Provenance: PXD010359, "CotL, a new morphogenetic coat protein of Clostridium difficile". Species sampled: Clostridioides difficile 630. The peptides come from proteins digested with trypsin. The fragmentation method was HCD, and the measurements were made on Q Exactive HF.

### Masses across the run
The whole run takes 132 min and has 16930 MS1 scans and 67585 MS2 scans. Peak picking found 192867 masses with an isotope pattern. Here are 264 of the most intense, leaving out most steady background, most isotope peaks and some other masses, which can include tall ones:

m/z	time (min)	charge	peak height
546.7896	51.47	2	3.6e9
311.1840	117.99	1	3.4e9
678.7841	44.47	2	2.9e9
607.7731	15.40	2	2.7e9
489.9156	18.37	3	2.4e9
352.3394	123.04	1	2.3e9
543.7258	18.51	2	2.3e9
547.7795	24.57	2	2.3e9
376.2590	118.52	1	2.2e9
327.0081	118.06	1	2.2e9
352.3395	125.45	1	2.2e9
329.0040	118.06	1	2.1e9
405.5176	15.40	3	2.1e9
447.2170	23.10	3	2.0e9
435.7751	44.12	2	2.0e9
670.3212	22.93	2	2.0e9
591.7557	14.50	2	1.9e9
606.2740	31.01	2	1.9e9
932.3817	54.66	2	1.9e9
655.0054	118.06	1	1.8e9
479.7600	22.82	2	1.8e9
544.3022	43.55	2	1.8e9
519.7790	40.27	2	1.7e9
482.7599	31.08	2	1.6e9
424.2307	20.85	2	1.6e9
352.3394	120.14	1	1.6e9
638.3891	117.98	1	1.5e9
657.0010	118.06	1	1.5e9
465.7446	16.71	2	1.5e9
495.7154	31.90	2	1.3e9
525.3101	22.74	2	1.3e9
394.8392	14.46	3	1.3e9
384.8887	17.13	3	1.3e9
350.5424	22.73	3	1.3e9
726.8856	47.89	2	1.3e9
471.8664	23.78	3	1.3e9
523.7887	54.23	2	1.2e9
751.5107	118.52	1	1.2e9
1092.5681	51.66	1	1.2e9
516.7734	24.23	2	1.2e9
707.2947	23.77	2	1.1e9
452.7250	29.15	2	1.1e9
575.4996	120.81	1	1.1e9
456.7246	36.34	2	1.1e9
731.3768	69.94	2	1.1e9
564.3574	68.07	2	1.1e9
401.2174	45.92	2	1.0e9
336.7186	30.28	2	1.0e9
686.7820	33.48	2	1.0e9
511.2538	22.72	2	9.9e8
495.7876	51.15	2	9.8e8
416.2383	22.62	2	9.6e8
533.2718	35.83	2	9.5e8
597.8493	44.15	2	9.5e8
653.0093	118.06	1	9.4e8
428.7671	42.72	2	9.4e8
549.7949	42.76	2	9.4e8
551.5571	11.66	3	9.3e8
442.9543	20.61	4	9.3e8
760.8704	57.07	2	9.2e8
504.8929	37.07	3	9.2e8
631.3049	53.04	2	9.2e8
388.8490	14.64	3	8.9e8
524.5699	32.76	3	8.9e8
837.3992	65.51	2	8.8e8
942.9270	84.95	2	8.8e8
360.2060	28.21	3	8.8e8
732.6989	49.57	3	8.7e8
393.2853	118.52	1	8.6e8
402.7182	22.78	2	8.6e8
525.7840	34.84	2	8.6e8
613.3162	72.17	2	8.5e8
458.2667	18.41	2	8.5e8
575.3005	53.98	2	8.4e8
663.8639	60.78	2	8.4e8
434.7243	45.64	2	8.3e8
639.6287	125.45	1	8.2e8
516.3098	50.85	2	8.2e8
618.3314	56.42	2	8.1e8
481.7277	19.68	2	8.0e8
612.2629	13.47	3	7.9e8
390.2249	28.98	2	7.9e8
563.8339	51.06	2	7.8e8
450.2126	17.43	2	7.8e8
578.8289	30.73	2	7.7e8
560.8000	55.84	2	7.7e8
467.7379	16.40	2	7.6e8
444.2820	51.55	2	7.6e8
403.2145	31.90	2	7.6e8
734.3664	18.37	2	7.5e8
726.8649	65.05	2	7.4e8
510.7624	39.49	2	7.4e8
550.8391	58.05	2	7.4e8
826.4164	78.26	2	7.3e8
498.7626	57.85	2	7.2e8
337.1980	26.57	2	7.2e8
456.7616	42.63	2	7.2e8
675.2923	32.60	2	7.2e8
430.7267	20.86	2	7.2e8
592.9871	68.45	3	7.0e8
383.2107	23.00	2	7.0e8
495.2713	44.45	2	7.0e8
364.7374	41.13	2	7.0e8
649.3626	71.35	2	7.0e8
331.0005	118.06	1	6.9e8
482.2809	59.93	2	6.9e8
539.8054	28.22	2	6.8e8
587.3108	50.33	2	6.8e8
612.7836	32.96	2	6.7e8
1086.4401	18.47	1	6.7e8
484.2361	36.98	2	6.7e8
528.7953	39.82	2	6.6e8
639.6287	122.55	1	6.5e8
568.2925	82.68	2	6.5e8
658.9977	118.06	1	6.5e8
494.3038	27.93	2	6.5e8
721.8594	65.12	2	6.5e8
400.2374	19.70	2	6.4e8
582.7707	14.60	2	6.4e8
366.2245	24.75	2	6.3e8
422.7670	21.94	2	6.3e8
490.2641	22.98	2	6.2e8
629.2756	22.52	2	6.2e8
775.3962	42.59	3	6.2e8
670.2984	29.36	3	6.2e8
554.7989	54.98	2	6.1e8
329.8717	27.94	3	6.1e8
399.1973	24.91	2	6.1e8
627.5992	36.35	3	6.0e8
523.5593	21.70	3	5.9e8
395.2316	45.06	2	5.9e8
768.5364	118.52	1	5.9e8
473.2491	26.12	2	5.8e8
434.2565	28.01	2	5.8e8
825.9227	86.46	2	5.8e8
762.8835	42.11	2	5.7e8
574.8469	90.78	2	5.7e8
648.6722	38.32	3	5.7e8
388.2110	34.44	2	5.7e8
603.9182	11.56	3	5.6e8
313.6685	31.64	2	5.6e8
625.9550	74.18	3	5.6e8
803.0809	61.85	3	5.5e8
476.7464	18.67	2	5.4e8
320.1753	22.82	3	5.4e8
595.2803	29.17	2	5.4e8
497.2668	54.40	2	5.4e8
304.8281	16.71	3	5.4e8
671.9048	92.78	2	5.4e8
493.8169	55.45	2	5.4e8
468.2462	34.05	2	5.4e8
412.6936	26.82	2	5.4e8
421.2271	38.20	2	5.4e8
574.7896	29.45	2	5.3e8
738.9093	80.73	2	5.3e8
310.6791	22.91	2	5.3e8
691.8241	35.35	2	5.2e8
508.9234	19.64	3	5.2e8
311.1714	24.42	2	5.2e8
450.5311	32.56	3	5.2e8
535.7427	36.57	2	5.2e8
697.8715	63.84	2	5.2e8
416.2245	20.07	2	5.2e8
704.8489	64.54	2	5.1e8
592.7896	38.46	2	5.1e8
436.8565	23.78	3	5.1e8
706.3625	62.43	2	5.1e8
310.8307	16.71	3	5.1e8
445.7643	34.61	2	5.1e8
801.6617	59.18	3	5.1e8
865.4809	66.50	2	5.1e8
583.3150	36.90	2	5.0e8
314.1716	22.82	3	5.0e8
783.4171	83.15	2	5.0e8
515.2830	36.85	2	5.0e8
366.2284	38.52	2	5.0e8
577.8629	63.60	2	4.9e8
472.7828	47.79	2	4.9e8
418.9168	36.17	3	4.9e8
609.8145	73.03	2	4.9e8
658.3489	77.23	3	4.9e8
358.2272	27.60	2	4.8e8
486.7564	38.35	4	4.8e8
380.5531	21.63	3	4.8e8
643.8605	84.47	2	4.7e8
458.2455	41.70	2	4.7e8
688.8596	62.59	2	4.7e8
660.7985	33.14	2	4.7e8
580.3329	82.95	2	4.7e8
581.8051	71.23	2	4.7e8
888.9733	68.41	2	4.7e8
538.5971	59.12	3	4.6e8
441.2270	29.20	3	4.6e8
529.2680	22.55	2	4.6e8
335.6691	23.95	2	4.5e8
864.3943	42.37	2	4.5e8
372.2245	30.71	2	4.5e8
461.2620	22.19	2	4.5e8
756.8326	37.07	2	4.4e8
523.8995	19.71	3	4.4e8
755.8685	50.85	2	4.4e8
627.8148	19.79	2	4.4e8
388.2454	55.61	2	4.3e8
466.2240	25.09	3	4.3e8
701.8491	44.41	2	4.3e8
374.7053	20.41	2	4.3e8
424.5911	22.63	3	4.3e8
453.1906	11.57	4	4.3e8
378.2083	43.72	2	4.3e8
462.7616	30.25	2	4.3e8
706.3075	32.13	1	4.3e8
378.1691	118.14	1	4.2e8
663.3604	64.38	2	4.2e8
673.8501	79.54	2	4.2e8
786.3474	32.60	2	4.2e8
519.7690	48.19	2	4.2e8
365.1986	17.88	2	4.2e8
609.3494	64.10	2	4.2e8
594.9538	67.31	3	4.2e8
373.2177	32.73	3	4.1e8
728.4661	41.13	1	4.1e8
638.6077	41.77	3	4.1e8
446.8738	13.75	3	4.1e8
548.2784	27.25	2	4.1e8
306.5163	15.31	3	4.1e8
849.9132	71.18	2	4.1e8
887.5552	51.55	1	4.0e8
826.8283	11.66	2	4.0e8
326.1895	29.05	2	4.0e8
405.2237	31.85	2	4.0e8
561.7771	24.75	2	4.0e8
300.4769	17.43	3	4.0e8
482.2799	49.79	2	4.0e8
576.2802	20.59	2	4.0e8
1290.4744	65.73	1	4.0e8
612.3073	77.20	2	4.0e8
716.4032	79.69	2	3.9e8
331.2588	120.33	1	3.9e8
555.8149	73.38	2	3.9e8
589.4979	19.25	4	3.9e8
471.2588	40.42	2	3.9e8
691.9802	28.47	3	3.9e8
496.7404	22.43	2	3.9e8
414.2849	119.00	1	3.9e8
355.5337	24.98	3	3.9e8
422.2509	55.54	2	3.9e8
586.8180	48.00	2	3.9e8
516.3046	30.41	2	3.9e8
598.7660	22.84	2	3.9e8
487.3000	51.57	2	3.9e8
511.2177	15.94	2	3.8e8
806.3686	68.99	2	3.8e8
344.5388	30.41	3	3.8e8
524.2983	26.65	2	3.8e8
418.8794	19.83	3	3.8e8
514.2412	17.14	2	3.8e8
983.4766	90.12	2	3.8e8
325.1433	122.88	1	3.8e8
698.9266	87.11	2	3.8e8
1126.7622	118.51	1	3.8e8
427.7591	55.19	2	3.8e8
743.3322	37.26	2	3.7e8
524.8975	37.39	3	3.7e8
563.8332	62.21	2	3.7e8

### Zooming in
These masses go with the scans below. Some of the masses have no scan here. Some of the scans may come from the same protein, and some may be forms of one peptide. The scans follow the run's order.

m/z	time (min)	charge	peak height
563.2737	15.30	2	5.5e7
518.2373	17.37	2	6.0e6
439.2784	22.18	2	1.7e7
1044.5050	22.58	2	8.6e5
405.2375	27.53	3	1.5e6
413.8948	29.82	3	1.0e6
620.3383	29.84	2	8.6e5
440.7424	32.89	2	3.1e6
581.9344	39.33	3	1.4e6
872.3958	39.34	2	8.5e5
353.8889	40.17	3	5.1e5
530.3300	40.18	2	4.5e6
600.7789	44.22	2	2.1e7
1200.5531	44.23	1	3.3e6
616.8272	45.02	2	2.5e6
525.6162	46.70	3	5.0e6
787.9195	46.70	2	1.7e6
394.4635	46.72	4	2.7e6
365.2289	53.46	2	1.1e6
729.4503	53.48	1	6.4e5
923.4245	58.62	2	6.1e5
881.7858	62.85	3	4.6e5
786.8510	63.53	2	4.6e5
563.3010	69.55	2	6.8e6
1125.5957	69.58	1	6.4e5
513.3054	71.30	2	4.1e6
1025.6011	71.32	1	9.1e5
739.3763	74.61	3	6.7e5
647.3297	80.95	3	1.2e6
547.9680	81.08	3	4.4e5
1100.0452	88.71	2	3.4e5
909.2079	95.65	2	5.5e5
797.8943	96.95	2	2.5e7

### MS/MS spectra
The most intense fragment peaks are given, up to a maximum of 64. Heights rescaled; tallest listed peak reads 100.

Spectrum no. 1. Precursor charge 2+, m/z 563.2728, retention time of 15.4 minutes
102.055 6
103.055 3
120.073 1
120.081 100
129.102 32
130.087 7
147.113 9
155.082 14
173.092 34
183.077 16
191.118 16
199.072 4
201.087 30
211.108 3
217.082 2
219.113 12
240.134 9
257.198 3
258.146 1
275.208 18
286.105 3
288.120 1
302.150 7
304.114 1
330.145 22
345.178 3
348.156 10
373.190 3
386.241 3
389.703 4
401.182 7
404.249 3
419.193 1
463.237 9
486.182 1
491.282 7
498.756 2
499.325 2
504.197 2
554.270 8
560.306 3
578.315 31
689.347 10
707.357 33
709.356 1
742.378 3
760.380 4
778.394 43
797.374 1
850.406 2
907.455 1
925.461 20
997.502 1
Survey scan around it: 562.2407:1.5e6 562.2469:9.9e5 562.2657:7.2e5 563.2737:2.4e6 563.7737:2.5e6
Best match: EAFVDRM(+15.99)NK
Conf.: 45%
Peaks accounted for: 120.081: immonium F; 778.394: y6+; 173.092: a2+; 129.102: y1-H2O+; 201.087: b2+; 330.145: b3-H2O+; 925.461: y7+; 191.118: int AF-CO; 183.077: b2-H2O+; 219.113: int AF; 348.156: b3+; 147.113: y1+; 463.237: y7++; 554.270: p-H2O++; 130.087: y1-NH3+; 102.055: a1+; 760.380: y6-H2O+; 389.703: y6++; 498.756: y8++; 907.455: y7-H2O+

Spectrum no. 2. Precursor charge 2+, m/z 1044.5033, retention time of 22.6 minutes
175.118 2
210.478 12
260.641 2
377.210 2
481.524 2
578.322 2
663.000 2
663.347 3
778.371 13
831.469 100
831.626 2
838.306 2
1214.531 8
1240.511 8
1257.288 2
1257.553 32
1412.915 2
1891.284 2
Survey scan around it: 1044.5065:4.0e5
Best match: unknown

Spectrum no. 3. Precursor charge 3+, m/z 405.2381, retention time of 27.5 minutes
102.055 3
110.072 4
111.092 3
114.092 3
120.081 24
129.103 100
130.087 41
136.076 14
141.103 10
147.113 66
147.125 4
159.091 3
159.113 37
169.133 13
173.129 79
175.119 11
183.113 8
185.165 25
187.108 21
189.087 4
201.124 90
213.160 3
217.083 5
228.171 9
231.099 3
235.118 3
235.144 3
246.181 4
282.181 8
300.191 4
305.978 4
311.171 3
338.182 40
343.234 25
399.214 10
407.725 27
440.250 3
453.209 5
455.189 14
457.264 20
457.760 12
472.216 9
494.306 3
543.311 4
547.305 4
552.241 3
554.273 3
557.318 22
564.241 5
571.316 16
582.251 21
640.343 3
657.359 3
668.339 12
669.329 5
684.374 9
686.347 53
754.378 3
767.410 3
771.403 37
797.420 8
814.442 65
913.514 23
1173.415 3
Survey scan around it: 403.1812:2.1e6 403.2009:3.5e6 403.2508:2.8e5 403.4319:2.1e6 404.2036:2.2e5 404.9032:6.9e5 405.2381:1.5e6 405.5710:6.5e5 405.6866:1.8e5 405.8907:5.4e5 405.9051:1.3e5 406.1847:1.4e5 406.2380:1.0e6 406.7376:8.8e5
Best match: VSLVKDNNPVK with an M+1 precursor
Conf.: 99%
Peaks accounted for: 129.103: y1-H2O+; 201.124: int SL; 173.129: int SL-CO; 147.113: y1+; 814.442: y7+; 686.347: y6+; 130.087: y1-NH3+; 159.113: a2+; 407.725: y7++; 343.234: y3+; 185.165: int LV-CO; 913.514: y8+; 557.318: y10++; 187.108: b2+; 457.264: y8++; 571.316: y5+; 668.339: y6-H2O+; 399.214: y7-NH3++; 472.216: int KDNN; 228.171: y2-H2O+; 183.113: int SL-H2O; 797.420: y7-NH3+; 282.181: b3-H2O+; 300.191: b3+; 246.181: y2+; 311.171: int NPV; 213.160: int LV; 440.250: y4-NH3+

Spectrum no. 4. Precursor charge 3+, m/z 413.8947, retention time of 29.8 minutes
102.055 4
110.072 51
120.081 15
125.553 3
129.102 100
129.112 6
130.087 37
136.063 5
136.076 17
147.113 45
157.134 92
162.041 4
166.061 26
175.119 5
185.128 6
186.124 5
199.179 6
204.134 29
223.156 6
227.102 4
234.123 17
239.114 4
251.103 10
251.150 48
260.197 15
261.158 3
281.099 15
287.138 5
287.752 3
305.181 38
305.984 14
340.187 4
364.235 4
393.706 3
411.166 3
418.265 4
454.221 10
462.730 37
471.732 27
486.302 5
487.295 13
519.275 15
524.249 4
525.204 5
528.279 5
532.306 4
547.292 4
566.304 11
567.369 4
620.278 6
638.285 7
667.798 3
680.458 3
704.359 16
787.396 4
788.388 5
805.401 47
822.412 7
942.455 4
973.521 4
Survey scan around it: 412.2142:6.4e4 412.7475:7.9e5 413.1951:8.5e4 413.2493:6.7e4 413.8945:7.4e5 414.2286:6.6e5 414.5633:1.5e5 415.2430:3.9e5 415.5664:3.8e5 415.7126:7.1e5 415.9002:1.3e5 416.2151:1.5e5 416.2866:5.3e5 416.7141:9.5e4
Best match: AIIHTGDNLTGK
Conf.: 99%
Peaks accounted for: 129.102: y1-H2O+; 157.134: a2+; 110.072: immonium H; 251.150: int IH; 805.401: y8+; 147.113: y1+; 305.181: y3+; 130.087: y1-NH3+; 462.730: y9-H2O++; 204.134: y2+; 471.732: y9++; 704.359: y7+; 519.275: y10-H2O++; 822.412: b8+; 185.128: b2+; 223.156: int IH-CO; 788.388: y8-NH3+; 528.279: y10++; 186.124: y2-H2O+; 547.292: b11++; 364.235: int IIH; 532.306: y5+; 787.396: y8-H2O+; 239.114: int HT; 418.265: y4+; 942.455: y9+

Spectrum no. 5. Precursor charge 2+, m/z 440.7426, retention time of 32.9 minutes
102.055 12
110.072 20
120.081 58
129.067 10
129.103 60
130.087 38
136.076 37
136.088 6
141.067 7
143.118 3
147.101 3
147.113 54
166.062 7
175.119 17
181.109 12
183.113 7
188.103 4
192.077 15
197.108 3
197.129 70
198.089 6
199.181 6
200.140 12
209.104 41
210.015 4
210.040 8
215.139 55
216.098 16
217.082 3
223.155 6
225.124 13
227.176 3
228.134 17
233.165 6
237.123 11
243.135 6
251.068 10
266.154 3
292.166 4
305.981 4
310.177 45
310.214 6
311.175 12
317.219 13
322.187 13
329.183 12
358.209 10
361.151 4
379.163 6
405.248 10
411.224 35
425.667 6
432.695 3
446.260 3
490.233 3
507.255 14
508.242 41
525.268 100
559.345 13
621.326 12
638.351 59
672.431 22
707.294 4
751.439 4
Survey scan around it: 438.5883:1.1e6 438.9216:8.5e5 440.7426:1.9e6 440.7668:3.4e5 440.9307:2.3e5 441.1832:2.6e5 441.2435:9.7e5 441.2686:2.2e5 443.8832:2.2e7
Best match: ELINTYK
Conf.: 98%
Peaks accounted for: 525.268: y4+; 129.103: y1-H2O+; 638.351: y5+; 215.139: a2+; 147.113: y1+; 310.177: y2+; 508.242: y4-NH3+; 130.087: y1-NH3+; 136.076: immonium Y; 411.224: y3+; 228.134: int IN; 216.098: int NT; 507.255: y4-H2O+; 225.124: b2-H2O+; 621.326: y5-NH3+; 200.140: int IN-CO; 329.183: int INT; 102.055: a1+; 379.163: int NTY; 243.135: b2+; 199.181: int LI-CO; 198.089: int NT-H2O; 751.439: y6+; 292.166: y2-H2O+; 361.151: int NTY-H2O; 188.103: int NT-CO; 227.176: int LI
Probably co-isolated: AHILEGLK (2+), giving 209.104: b2+; 317.219: y3+; 322.187: b3+; 446.260: y4+; 559.345: y5+; 672.431: y6+

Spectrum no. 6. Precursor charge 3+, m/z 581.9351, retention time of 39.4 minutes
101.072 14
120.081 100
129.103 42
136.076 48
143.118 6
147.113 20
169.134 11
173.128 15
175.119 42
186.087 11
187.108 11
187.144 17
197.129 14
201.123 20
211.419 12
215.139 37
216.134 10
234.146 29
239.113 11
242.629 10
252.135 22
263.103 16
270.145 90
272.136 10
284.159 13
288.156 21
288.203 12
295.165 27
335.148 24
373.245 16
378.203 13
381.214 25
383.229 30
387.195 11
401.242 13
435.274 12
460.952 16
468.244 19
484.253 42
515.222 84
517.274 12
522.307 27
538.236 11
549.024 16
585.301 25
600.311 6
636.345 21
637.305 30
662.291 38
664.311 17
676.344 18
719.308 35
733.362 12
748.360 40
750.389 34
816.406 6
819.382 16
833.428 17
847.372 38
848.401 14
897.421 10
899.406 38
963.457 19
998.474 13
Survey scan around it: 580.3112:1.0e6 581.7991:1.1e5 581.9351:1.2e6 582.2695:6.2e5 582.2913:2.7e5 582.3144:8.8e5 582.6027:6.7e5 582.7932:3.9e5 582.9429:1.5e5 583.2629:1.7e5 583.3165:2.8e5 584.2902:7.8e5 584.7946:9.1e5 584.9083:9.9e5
Best match: RDQDFGQM(+15.99)NNSFIR
Conf.: 99%
Peaks accounted for: 120.081: immonium F; 515.222: b4+; 175.119: y1+; 847.372: b7+; 662.291: b5+; 719.308: b6+; 750.389: y6+; 522.307: y4+; 636.345: y5+; 833.428: y7-CH4SO+; 101.072: immonium Q; 435.274: y3+; 288.203: y2+; 733.362: y6-NH3+; 272.136: b2+; 897.421: y7+

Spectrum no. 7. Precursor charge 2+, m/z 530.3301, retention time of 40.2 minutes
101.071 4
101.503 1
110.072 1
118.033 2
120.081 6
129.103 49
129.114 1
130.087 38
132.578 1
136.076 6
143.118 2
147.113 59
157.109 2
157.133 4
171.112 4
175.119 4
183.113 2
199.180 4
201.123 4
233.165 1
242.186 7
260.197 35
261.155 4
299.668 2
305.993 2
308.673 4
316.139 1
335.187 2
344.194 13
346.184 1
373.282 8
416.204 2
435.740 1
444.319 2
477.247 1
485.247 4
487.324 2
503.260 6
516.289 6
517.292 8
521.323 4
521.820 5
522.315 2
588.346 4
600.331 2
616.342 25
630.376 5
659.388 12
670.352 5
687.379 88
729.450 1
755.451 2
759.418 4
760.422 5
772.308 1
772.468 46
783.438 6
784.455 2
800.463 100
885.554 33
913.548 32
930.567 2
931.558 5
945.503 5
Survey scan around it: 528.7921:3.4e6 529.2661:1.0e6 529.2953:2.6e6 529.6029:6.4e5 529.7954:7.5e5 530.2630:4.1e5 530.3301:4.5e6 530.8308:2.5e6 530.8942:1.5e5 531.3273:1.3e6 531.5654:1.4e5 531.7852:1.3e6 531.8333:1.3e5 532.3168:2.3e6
Best match: RTSASLALLK
Conf.: 99%
Peaks accounted for: 800.463: b8+; 687.379: b7+; 147.113: y1+; 129.103: y1-H2O+; 772.468: a8+; 130.087: y1-NH3+; 260.197: y2+; 885.554: a9+; 913.548: b9+; 616.342: b6+; 344.194: b7++; 659.388: a7+; 373.282: y3+; 242.186: y2-H2O+; 503.260: b5+; 783.438: b8-NH3+; 670.352: b7-NH3+; 521.820: p-NH3++; 588.346: a6+; 201.123: int SL; 521.323: p-H2O++; 485.247: b5-H2O+; 308.673: b6++; 299.668: b6-H2O++; 183.113: int SL-H2O; 335.187: b7-H2O++; 444.319: y4+; 129.114: a1+

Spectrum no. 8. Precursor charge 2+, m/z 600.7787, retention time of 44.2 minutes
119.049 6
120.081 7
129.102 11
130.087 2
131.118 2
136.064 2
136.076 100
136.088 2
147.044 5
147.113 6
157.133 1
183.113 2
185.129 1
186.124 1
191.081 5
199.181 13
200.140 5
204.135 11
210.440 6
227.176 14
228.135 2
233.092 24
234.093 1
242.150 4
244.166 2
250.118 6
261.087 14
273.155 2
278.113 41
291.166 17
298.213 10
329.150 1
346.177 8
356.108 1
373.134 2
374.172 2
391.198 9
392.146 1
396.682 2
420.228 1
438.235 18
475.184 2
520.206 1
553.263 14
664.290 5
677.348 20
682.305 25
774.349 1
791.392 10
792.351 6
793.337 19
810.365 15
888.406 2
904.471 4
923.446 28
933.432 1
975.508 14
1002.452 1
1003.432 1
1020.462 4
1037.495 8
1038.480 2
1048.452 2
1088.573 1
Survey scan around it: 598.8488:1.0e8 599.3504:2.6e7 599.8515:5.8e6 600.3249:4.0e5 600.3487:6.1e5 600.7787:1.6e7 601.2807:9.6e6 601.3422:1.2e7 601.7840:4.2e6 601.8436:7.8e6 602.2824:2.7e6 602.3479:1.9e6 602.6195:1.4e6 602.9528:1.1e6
Best match: YNLQEDFSGK
Conf.: 99%
Peaks accounted for: 136.076: immonium Y; 278.113: b2+; 923.446: y8+; 682.305: y6+; 793.337: y7-NH3+; 438.235: y4+; 291.166: y3+; 810.365: y7+; 261.087: b2-NH3+; 553.263: y5+; 204.135: y2+; 129.102: y1-H2O+; 391.198: b3+; 1037.495: y9+; 120.081: immonium F; 250.118: a2+; 792.351: y7-H2O+; 147.113: y1+; 664.290: y6-H2O+; 200.140: int NL-CO; 242.150: int LQ; 1020.462: y9-NH3+; 228.135: int NL; 373.134: int QED; 130.087: y1-NH3+; 374.172: b3-NH3+; 273.155: y3-H2O+; 396.682: y7-H2O++; 186.124: y2-H2O+; 420.228: y4-H2O+; 520.206: int QEDF; 392.146: int EDF
Probably co-isolated: ILAINPGSTSTK (2+), giving 227.176: b2+; 298.213: b3+; 677.348: y7+; 791.392: y8+; 904.471: y9+; 975.508: y10+

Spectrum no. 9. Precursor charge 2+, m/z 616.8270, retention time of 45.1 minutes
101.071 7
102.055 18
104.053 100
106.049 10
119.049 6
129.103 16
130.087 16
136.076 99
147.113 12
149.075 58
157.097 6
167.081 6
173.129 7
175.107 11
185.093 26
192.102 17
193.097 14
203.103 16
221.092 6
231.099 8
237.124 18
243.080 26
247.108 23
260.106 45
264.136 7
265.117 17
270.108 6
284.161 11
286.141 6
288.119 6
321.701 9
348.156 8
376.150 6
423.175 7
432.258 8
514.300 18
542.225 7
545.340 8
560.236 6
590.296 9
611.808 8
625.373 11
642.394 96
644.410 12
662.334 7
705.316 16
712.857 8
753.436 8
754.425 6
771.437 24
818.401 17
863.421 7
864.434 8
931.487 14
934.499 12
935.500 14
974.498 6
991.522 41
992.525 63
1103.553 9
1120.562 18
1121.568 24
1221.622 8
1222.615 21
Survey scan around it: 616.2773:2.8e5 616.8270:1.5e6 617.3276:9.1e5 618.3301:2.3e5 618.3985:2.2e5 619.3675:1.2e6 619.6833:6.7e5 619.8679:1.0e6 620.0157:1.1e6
Best match: TSILIDQETGR
Conf.: 90%
Peaks accounted for: 771.437: b7+; 102.055: immonium E; 818.401: y7+; 705.316: y6+; 931.487: y8+; 284.161: b3-H2O+; 590.296: y5+; 101.071: immonium Q

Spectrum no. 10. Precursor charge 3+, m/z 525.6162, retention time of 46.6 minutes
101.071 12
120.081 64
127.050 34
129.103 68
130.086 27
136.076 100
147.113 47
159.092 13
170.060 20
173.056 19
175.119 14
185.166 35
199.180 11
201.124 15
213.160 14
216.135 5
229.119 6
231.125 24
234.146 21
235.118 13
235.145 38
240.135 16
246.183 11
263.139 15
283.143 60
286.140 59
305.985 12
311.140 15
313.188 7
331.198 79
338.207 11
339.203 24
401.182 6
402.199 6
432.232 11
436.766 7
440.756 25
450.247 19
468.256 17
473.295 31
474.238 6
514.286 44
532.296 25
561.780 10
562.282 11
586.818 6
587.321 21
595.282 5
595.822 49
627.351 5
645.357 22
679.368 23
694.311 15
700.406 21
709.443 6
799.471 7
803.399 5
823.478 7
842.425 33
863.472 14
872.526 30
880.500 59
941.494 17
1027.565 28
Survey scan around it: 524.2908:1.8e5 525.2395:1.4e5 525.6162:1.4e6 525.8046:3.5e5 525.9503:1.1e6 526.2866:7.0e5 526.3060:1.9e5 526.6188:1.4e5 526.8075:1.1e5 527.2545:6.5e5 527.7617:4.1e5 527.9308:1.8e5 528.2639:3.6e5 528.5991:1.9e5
Best match: GDLVYFGNLKHPSK
Conf.: 99%
Peaks accounted for: 136.076: immonium Y; 331.198: y3+; 129.103: y1-H2O+; 120.081: immonium F; 283.143: int YF-CO; 286.140: b3+; 880.500: y8+; 595.822: y10++; 147.113: y1+; 514.286: y9++; 235.145: int VY-CO; 185.166: int LV-CO; 1027.565: y9+; 130.086: y1-NH3+; 440.756: y8++; 645.357: y11++; 234.146: y2+; 173.056: b2+; 450.247: y4-H2O+; 468.256: y4+; 263.139: int VY; 201.124: int DL-CO; 311.140: int YF; 213.160: int LV; 863.472: y8-NH3+; 235.118: int HP; 823.478: y7+; 313.188: y3-H2O+; 709.443: y6+; 586.818: y10-H2O++; 229.119: int DL; 216.135: y2-H2O+

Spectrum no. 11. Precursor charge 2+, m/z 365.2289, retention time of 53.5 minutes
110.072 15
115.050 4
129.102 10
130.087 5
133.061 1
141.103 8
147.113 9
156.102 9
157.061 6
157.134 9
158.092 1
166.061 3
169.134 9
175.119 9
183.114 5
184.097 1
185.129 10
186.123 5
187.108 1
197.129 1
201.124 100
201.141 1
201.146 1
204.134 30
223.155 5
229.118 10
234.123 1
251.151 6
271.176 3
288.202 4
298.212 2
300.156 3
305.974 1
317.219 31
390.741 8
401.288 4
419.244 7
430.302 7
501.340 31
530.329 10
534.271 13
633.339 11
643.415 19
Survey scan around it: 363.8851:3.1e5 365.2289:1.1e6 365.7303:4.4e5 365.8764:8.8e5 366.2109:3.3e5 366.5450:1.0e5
Best match: DIAILGK
Conf.: 98%
Peaks accounted for: 201.124: a2+; 317.219: y3+; 501.340: y5+; 204.134: y2+; 129.102: y1-H2O+; 229.118: b2+; 185.129: int IA; 147.113: y1+; 157.134: int IA-CO; 430.302: y4+; 186.123: y2-H2O+; 130.087: y1-NH3+; 300.156: b3+; 298.212: int IAI; 187.108: y2-NH3+

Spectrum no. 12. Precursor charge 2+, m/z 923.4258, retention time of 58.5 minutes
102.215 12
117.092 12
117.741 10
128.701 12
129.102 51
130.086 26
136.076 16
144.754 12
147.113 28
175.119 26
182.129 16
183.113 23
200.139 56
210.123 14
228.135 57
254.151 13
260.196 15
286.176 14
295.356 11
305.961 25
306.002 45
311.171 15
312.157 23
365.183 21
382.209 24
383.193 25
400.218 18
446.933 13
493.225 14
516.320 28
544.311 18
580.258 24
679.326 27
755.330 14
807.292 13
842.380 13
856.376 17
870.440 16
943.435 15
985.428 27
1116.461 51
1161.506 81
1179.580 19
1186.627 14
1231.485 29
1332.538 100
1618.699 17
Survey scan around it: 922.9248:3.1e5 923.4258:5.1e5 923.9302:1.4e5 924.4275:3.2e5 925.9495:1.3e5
Best match: QVTAITDMETYTNSDR with an M+1 precursor
Conf.: 99%
Peaks accounted for: 1332.538: y11+; 228.135: b2+; 200.139: a2+; 1116.461: y9+; 1231.485: y10+; 985.428: y8+; 175.119: y1+; 383.193: b4-NH3+; 382.209: b4-H2O+; 312.157: b3-NH3+; 400.218: b4+; 856.376: y7+; 136.076: immonium Y; 311.171: b3-H2O+; 286.176: int TAI; 755.330: y6+; 210.123: b2-H2O+

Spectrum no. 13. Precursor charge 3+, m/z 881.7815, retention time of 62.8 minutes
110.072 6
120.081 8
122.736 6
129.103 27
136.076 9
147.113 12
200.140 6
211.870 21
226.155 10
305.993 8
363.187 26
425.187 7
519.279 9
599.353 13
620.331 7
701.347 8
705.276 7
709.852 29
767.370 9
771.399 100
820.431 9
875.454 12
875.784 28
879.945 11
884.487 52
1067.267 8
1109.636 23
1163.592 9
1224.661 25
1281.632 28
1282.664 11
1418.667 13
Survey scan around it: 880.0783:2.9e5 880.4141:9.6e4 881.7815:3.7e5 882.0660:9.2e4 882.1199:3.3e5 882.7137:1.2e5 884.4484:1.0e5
Best match: unassigned

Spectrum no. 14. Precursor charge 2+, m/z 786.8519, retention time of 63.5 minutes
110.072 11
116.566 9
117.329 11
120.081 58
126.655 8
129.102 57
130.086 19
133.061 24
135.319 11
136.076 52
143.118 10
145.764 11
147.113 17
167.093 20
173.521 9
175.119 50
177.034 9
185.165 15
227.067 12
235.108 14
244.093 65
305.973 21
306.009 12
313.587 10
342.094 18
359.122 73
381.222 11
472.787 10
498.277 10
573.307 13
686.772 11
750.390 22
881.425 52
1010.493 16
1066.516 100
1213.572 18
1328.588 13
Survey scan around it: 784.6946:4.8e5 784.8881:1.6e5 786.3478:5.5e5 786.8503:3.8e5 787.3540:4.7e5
Best match: DQDFGQMNNSFIR with an M+1 precursor
Conf.: 99%
Peaks accounted for: 1066.516: y9+; 359.122: b3+; 244.093: b2+; 120.081: immonium F; 881.425: y7+; 175.119: y1+; 750.390: y6+; 1213.572: y10+; 342.094: b3-NH3+; 235.108: int SF; 1328.588: y11+; 227.067: b2-NH3+

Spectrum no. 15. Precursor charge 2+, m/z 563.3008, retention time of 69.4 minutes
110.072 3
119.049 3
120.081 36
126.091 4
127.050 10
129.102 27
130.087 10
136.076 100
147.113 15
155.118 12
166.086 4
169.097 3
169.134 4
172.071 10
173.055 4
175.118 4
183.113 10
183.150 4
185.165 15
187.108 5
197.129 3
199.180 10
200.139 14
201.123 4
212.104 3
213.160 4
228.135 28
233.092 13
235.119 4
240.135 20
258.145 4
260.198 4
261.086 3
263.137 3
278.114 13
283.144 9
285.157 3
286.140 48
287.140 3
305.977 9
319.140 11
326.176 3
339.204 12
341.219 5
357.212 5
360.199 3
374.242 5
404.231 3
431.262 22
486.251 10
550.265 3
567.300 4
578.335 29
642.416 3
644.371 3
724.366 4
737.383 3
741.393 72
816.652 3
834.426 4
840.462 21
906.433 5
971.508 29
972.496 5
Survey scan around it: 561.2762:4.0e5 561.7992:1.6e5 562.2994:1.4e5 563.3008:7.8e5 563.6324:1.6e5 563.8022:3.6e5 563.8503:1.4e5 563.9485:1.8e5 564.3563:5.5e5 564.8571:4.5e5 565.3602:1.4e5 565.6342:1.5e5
Compared with scan 10, this peptide measures about 449.24 Da lighter. Shared peaks include scan 10's b2+, b3+ and y1+. Moved by the same mass: that scan's y6+ to 260.198 (y2+ here), y7+ to 374.242 (y3+ here), y8+ to 431.262 (y4+ here), y9+ to 578.335 (y5+ here).
Best match: GDLVYFGNLK
Conf.: 99%
Peaks accounted for: 136.076: immonium Y; 741.393: y6+; 286.140: b3+; 120.081: immonium F; 578.335: y5+; 228.135: int NL; 129.102: y1-H2O+; 431.262: y4+; 840.462: y7+; 185.165: int LV-CO; 147.113: y1+; 200.139: int NL-CO; 319.140: int FGN; 130.087: y1-NH3+; 172.071: int GN; 357.212: y3-NH3+; 374.242: y3+; 258.145: a3+; 173.055: b2+; 213.160: int LV; 260.198: y2+; 724.366: y6-NH3+; 263.137: int VY; 285.157: int GNL

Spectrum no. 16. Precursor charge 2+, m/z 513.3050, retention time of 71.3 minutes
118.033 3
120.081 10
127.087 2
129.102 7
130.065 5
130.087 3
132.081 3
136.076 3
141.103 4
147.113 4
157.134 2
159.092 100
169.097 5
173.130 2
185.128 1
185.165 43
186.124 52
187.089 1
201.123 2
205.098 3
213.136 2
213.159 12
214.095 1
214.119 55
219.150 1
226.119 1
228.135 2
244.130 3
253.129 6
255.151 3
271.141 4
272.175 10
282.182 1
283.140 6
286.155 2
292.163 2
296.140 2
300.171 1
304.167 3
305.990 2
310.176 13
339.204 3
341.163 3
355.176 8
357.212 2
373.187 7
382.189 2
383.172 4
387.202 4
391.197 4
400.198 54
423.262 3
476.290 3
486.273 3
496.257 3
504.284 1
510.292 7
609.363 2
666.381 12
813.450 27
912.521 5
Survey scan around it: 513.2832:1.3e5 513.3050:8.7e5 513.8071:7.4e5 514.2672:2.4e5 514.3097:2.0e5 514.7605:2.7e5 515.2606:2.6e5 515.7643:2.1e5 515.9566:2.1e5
Best match: IVFGVSIYK
Conf.: 99%
Peaks accounted for: 185.165: a2+; 813.450: y7+; 310.176: y2+; 213.159: b2+; 666.381: y6+; 120.081: immonium F; 510.292: y4+; 129.102: y1-H2O+; 912.521: y8+; 147.113: y1+; 391.197: int FGVS; 304.167: int VFG; 423.262: y3+; 136.076: immonium Y; 244.130: int GVS; 130.087: y1-NH3+; 609.363: y5+; 357.212: int GVSI; 292.163: y2-H2O+; 226.119: int GVS-H2O

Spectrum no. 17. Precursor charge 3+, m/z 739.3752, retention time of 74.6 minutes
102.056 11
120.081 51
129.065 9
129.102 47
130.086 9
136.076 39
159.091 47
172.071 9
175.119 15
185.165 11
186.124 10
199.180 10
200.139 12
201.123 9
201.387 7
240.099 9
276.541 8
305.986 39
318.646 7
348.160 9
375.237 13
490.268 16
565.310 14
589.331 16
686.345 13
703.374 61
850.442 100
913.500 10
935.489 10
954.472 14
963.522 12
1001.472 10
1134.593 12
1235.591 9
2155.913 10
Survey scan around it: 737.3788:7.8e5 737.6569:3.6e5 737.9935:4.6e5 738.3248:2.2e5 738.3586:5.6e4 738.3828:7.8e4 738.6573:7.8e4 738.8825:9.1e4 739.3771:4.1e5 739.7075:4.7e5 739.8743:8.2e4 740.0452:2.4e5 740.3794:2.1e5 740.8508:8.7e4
Best match: QVHISPYEQGNIFNVDSLR
Conf.: 99%
Peaks accounted for: 850.442: y7+; 703.374: y6+; 120.081: immonium F; 136.076: immonium Y; 490.268: y4+; 589.331: y5+; 175.119: y1+; 954.472: b8+; 565.310: b5+; 686.345: y6-NH3+; 375.237: y3+; 963.522: y8+; 1134.593: y10+; 200.139: a2+; 102.056: immonium E; 1235.591: b11-H2O+; 201.123: int IS; 172.071: int GN

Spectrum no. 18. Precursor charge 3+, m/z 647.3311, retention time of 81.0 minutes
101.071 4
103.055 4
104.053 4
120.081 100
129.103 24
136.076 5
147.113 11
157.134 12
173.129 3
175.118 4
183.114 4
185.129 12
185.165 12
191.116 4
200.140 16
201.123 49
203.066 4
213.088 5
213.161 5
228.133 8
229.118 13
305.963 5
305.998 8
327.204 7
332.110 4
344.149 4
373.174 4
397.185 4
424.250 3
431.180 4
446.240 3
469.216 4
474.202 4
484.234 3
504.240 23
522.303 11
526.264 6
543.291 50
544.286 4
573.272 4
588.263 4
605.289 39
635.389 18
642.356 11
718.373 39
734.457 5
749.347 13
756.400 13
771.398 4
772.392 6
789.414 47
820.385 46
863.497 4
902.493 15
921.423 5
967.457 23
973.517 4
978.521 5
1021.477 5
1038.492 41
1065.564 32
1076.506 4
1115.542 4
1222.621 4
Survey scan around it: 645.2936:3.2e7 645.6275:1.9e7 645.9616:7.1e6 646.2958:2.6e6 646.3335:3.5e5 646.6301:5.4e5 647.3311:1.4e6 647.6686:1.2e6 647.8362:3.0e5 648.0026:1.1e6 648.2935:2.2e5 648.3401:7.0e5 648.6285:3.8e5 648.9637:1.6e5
Best match: KNYDLDAFAIALTNQDK
Conf.: 99%
Peaks accounted for: 120.081: immonium F; 201.123: int DL-CO; 789.414: y7+; 820.385: b7+; 1038.492: b9+; 718.373: y6+; 605.289: y5+; 129.103: y1-H2O+; 504.240: y4+; 967.457: b8+; 902.493: y8+; 749.347: b6+; 229.118: int DL; 157.134: int AI-CO; 185.129: int AI; 147.113: y1+; 772.392: y7-NH3+; 136.076: immonium Y; 1021.477: b9-NH3+; 588.263: y5-NH3+; 101.071: immonium Q; 771.398: y7-H2O+; 373.174: y3-NH3+; 1222.621: b11+; 973.517: y9+; 484.234: b8++

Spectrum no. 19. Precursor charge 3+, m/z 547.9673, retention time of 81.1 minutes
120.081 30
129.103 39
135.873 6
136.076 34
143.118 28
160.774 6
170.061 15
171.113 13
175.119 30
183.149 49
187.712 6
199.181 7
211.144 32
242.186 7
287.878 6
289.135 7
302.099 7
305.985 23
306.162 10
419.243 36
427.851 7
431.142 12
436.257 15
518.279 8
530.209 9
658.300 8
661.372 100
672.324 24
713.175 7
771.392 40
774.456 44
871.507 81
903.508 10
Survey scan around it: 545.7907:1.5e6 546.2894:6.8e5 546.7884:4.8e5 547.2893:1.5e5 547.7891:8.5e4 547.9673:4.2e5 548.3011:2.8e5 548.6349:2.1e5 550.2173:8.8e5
Best match: LKDGEEVPLIELMR
Conf.: 99%
Peaks accounted for: 661.372: y5+; 871.507: y7+; 183.149: int PL-CO; 774.456: y6+; 771.392: b7+; 419.243: y3+; 211.144: int PL; 175.119: y1+; 672.324: b6+; 436.257: y7++; 431.142: int DGEE; 306.162: y2+; 302.099: int DGE; 242.186: b2+; 289.135: y2-NH3+

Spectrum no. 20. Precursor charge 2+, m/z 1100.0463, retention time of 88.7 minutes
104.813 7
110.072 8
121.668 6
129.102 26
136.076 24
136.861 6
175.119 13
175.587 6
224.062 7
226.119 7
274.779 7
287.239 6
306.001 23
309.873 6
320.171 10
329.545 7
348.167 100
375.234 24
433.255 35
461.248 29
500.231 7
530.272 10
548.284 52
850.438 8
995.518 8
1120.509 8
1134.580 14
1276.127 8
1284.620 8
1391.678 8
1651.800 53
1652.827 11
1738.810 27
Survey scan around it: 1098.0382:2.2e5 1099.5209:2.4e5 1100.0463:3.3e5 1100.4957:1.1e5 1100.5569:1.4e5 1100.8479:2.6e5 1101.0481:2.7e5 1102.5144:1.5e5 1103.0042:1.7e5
Relative to scan 17, the neutral mass is about 17.03 Da lighter. Recurring here: that scan's y1+, y3+, y7+ and y10+. Shifted by that mass: scan 17's b5+ to 548.284.
Best match: (-17.03)-QVHISPYEQGNIFNVDSLR
Conf.: 90%
Peaks accounted for: 348.167: b3+; 1651.800: y14+; 548.284: b5+; 433.255: a4+; 461.248: b4+; 1738.810: y15+; 375.234: y3+; 136.076: immonium Y; 1134.580: y10+; 175.119: y1+; 320.171: a3+; 530.272: b5-H2O+; 110.072: immonium H; 850.438: y7+; 1391.678: y12+

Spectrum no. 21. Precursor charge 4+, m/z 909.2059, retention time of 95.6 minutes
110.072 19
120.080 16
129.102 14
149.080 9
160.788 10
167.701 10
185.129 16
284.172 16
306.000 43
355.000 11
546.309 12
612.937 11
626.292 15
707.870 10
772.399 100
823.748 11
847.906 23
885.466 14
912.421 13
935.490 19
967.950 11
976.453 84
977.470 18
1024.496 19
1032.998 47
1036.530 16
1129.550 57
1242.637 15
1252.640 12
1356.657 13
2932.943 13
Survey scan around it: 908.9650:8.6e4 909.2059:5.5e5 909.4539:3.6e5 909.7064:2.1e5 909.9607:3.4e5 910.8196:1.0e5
Best match: AIIHTGDNLTGKGEGDDEQIIVNLEDIPEYVHK with an M+1 precursor
Conf.: 85%
Peaks accounted for: 772.399: y6+; 976.453: b19++; 1129.550: y9+; 1032.998: b20++; 847.906: b17++; 1024.496: b20-NH3++; 935.490: b9+; 110.072: immonium H; 284.172: y2+; 185.129: b2+; 1036.530: b10+; 1242.637: y10+; 626.292: int PEYVH; 885.466: y7+; 129.102: y1-H2O+; 912.421: b18++; 1356.657: y11+; 1252.640: b24++; 546.309: y4+; 967.950: b19-NH3++

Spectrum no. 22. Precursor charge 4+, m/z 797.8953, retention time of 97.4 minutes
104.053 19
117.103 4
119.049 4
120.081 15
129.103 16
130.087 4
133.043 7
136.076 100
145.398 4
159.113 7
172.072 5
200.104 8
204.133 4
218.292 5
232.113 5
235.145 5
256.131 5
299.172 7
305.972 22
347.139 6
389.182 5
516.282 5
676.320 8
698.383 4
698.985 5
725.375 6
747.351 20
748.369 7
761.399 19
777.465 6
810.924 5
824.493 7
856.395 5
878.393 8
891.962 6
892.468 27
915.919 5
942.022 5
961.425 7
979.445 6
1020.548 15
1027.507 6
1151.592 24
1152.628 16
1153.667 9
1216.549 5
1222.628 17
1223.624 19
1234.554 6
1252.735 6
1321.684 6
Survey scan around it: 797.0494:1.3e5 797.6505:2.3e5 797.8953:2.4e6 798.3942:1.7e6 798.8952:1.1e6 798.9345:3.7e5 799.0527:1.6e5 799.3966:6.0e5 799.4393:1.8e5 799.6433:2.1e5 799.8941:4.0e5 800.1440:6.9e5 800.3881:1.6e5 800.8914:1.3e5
Best match: none found

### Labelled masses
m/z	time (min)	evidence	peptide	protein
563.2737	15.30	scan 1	EAFVDRM(+15.99)NK (only a guess)	serine-type D-Ala-D-Ala carboxypeptidase (Q185T0), if the peptide is right
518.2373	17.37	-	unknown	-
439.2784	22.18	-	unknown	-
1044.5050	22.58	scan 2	unknown	-
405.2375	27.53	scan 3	VSLVKDNNPVK with an M+1 precursor	terD4
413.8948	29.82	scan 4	AIIHTGDNLTGK	terD4
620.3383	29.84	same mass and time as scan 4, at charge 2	AIIHTGDNLTGK	terD4
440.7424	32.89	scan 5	ELINTYK	terD4
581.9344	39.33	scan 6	RDQDFGQM(+15.99)NNSFIR	terD4
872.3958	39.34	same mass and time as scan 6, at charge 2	RDQDFGQM(+15.99)NNSFIR	terD4
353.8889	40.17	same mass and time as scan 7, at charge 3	RTSASLALLK	serine-type D-Ala-D-Ala carboxypeptidase (Q185T0)
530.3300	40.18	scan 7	RTSASLALLK	serine-type D-Ala-D-Ala carboxypeptidase (Q185T0)
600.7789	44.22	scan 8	YNLQEDFSGK	terD4
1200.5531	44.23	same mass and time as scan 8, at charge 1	YNLQEDFSGK	terD4
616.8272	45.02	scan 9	TSILIDQETGR	serine-type D-Ala-D-Ala carboxypeptidase (Q185T0)
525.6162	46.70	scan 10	GDLVYFGNLKHPSK	terD4
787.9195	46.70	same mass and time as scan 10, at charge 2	GDLVYFGNLKHPSK	terD4
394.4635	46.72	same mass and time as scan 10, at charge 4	GDLVYFGNLKHPSK	terD4
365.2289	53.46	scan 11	DIAILGK	serine-type D-Ala-D-Ala carboxypeptidase (Q185T0)
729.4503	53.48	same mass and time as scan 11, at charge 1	DIAILGK	serine-type D-Ala-D-Ala carboxypeptidase (Q185T0)
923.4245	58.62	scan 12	QVTAITDMETYTNSDR with an M+1 precursor	serine-type D-Ala-D-Ala carboxypeptidase (Q185T0)
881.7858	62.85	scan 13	unknown	-
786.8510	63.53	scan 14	DQDFGQMNNSFIR with an M+1 precursor	terD4
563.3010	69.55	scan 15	GDLVYFGNLK	terD4
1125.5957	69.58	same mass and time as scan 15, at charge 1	GDLVYFGNLK	terD4
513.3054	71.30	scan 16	IVFGVSIYK	terD4
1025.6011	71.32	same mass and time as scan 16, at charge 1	IVFGVSIYK	terD4
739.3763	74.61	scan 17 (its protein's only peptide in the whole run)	QVHISPYEQGNIFNVDSLR	smpB (rests on one peptide)
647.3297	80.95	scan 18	KNYDLDAFAIALTNQDK	terD4
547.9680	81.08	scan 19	LKDGEEVPLIELMR	serine-type D-Ala-D-Ala carboxypeptidase (Q185T0)
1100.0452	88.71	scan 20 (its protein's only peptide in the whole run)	(-17.03)-QVHISPYEQGNIFNVDSLR	smpB (rests on one peptide)
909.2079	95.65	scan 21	AIIHTGDNLTGKGEGDDEQIIVNLEDIPEYVHK with an M+1 precursor	terD4
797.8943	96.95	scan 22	unknown	-

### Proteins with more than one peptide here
- Scans 3, 4, 5, 6, 8, 10, 14, 15, 16, 18 and 21: 11 peptides of Tellurium resistance protein terD4 (terD4, Q187A9). These scans cover residues 11-21, 37-53, 58-113, 117-130, 143-152 and 182-188 of its 188 residues.
- Scans 7, 9, 11, 12 and 19: 5 peptides of serine-type D-Ala-D-Ala carboxypeptidase (CD630_21410, Q185T0). These scans cover residues 39-49, 105-118, 188-194, 203-218 and 281-290 of its 397 residues. Scan 1 may belong here too.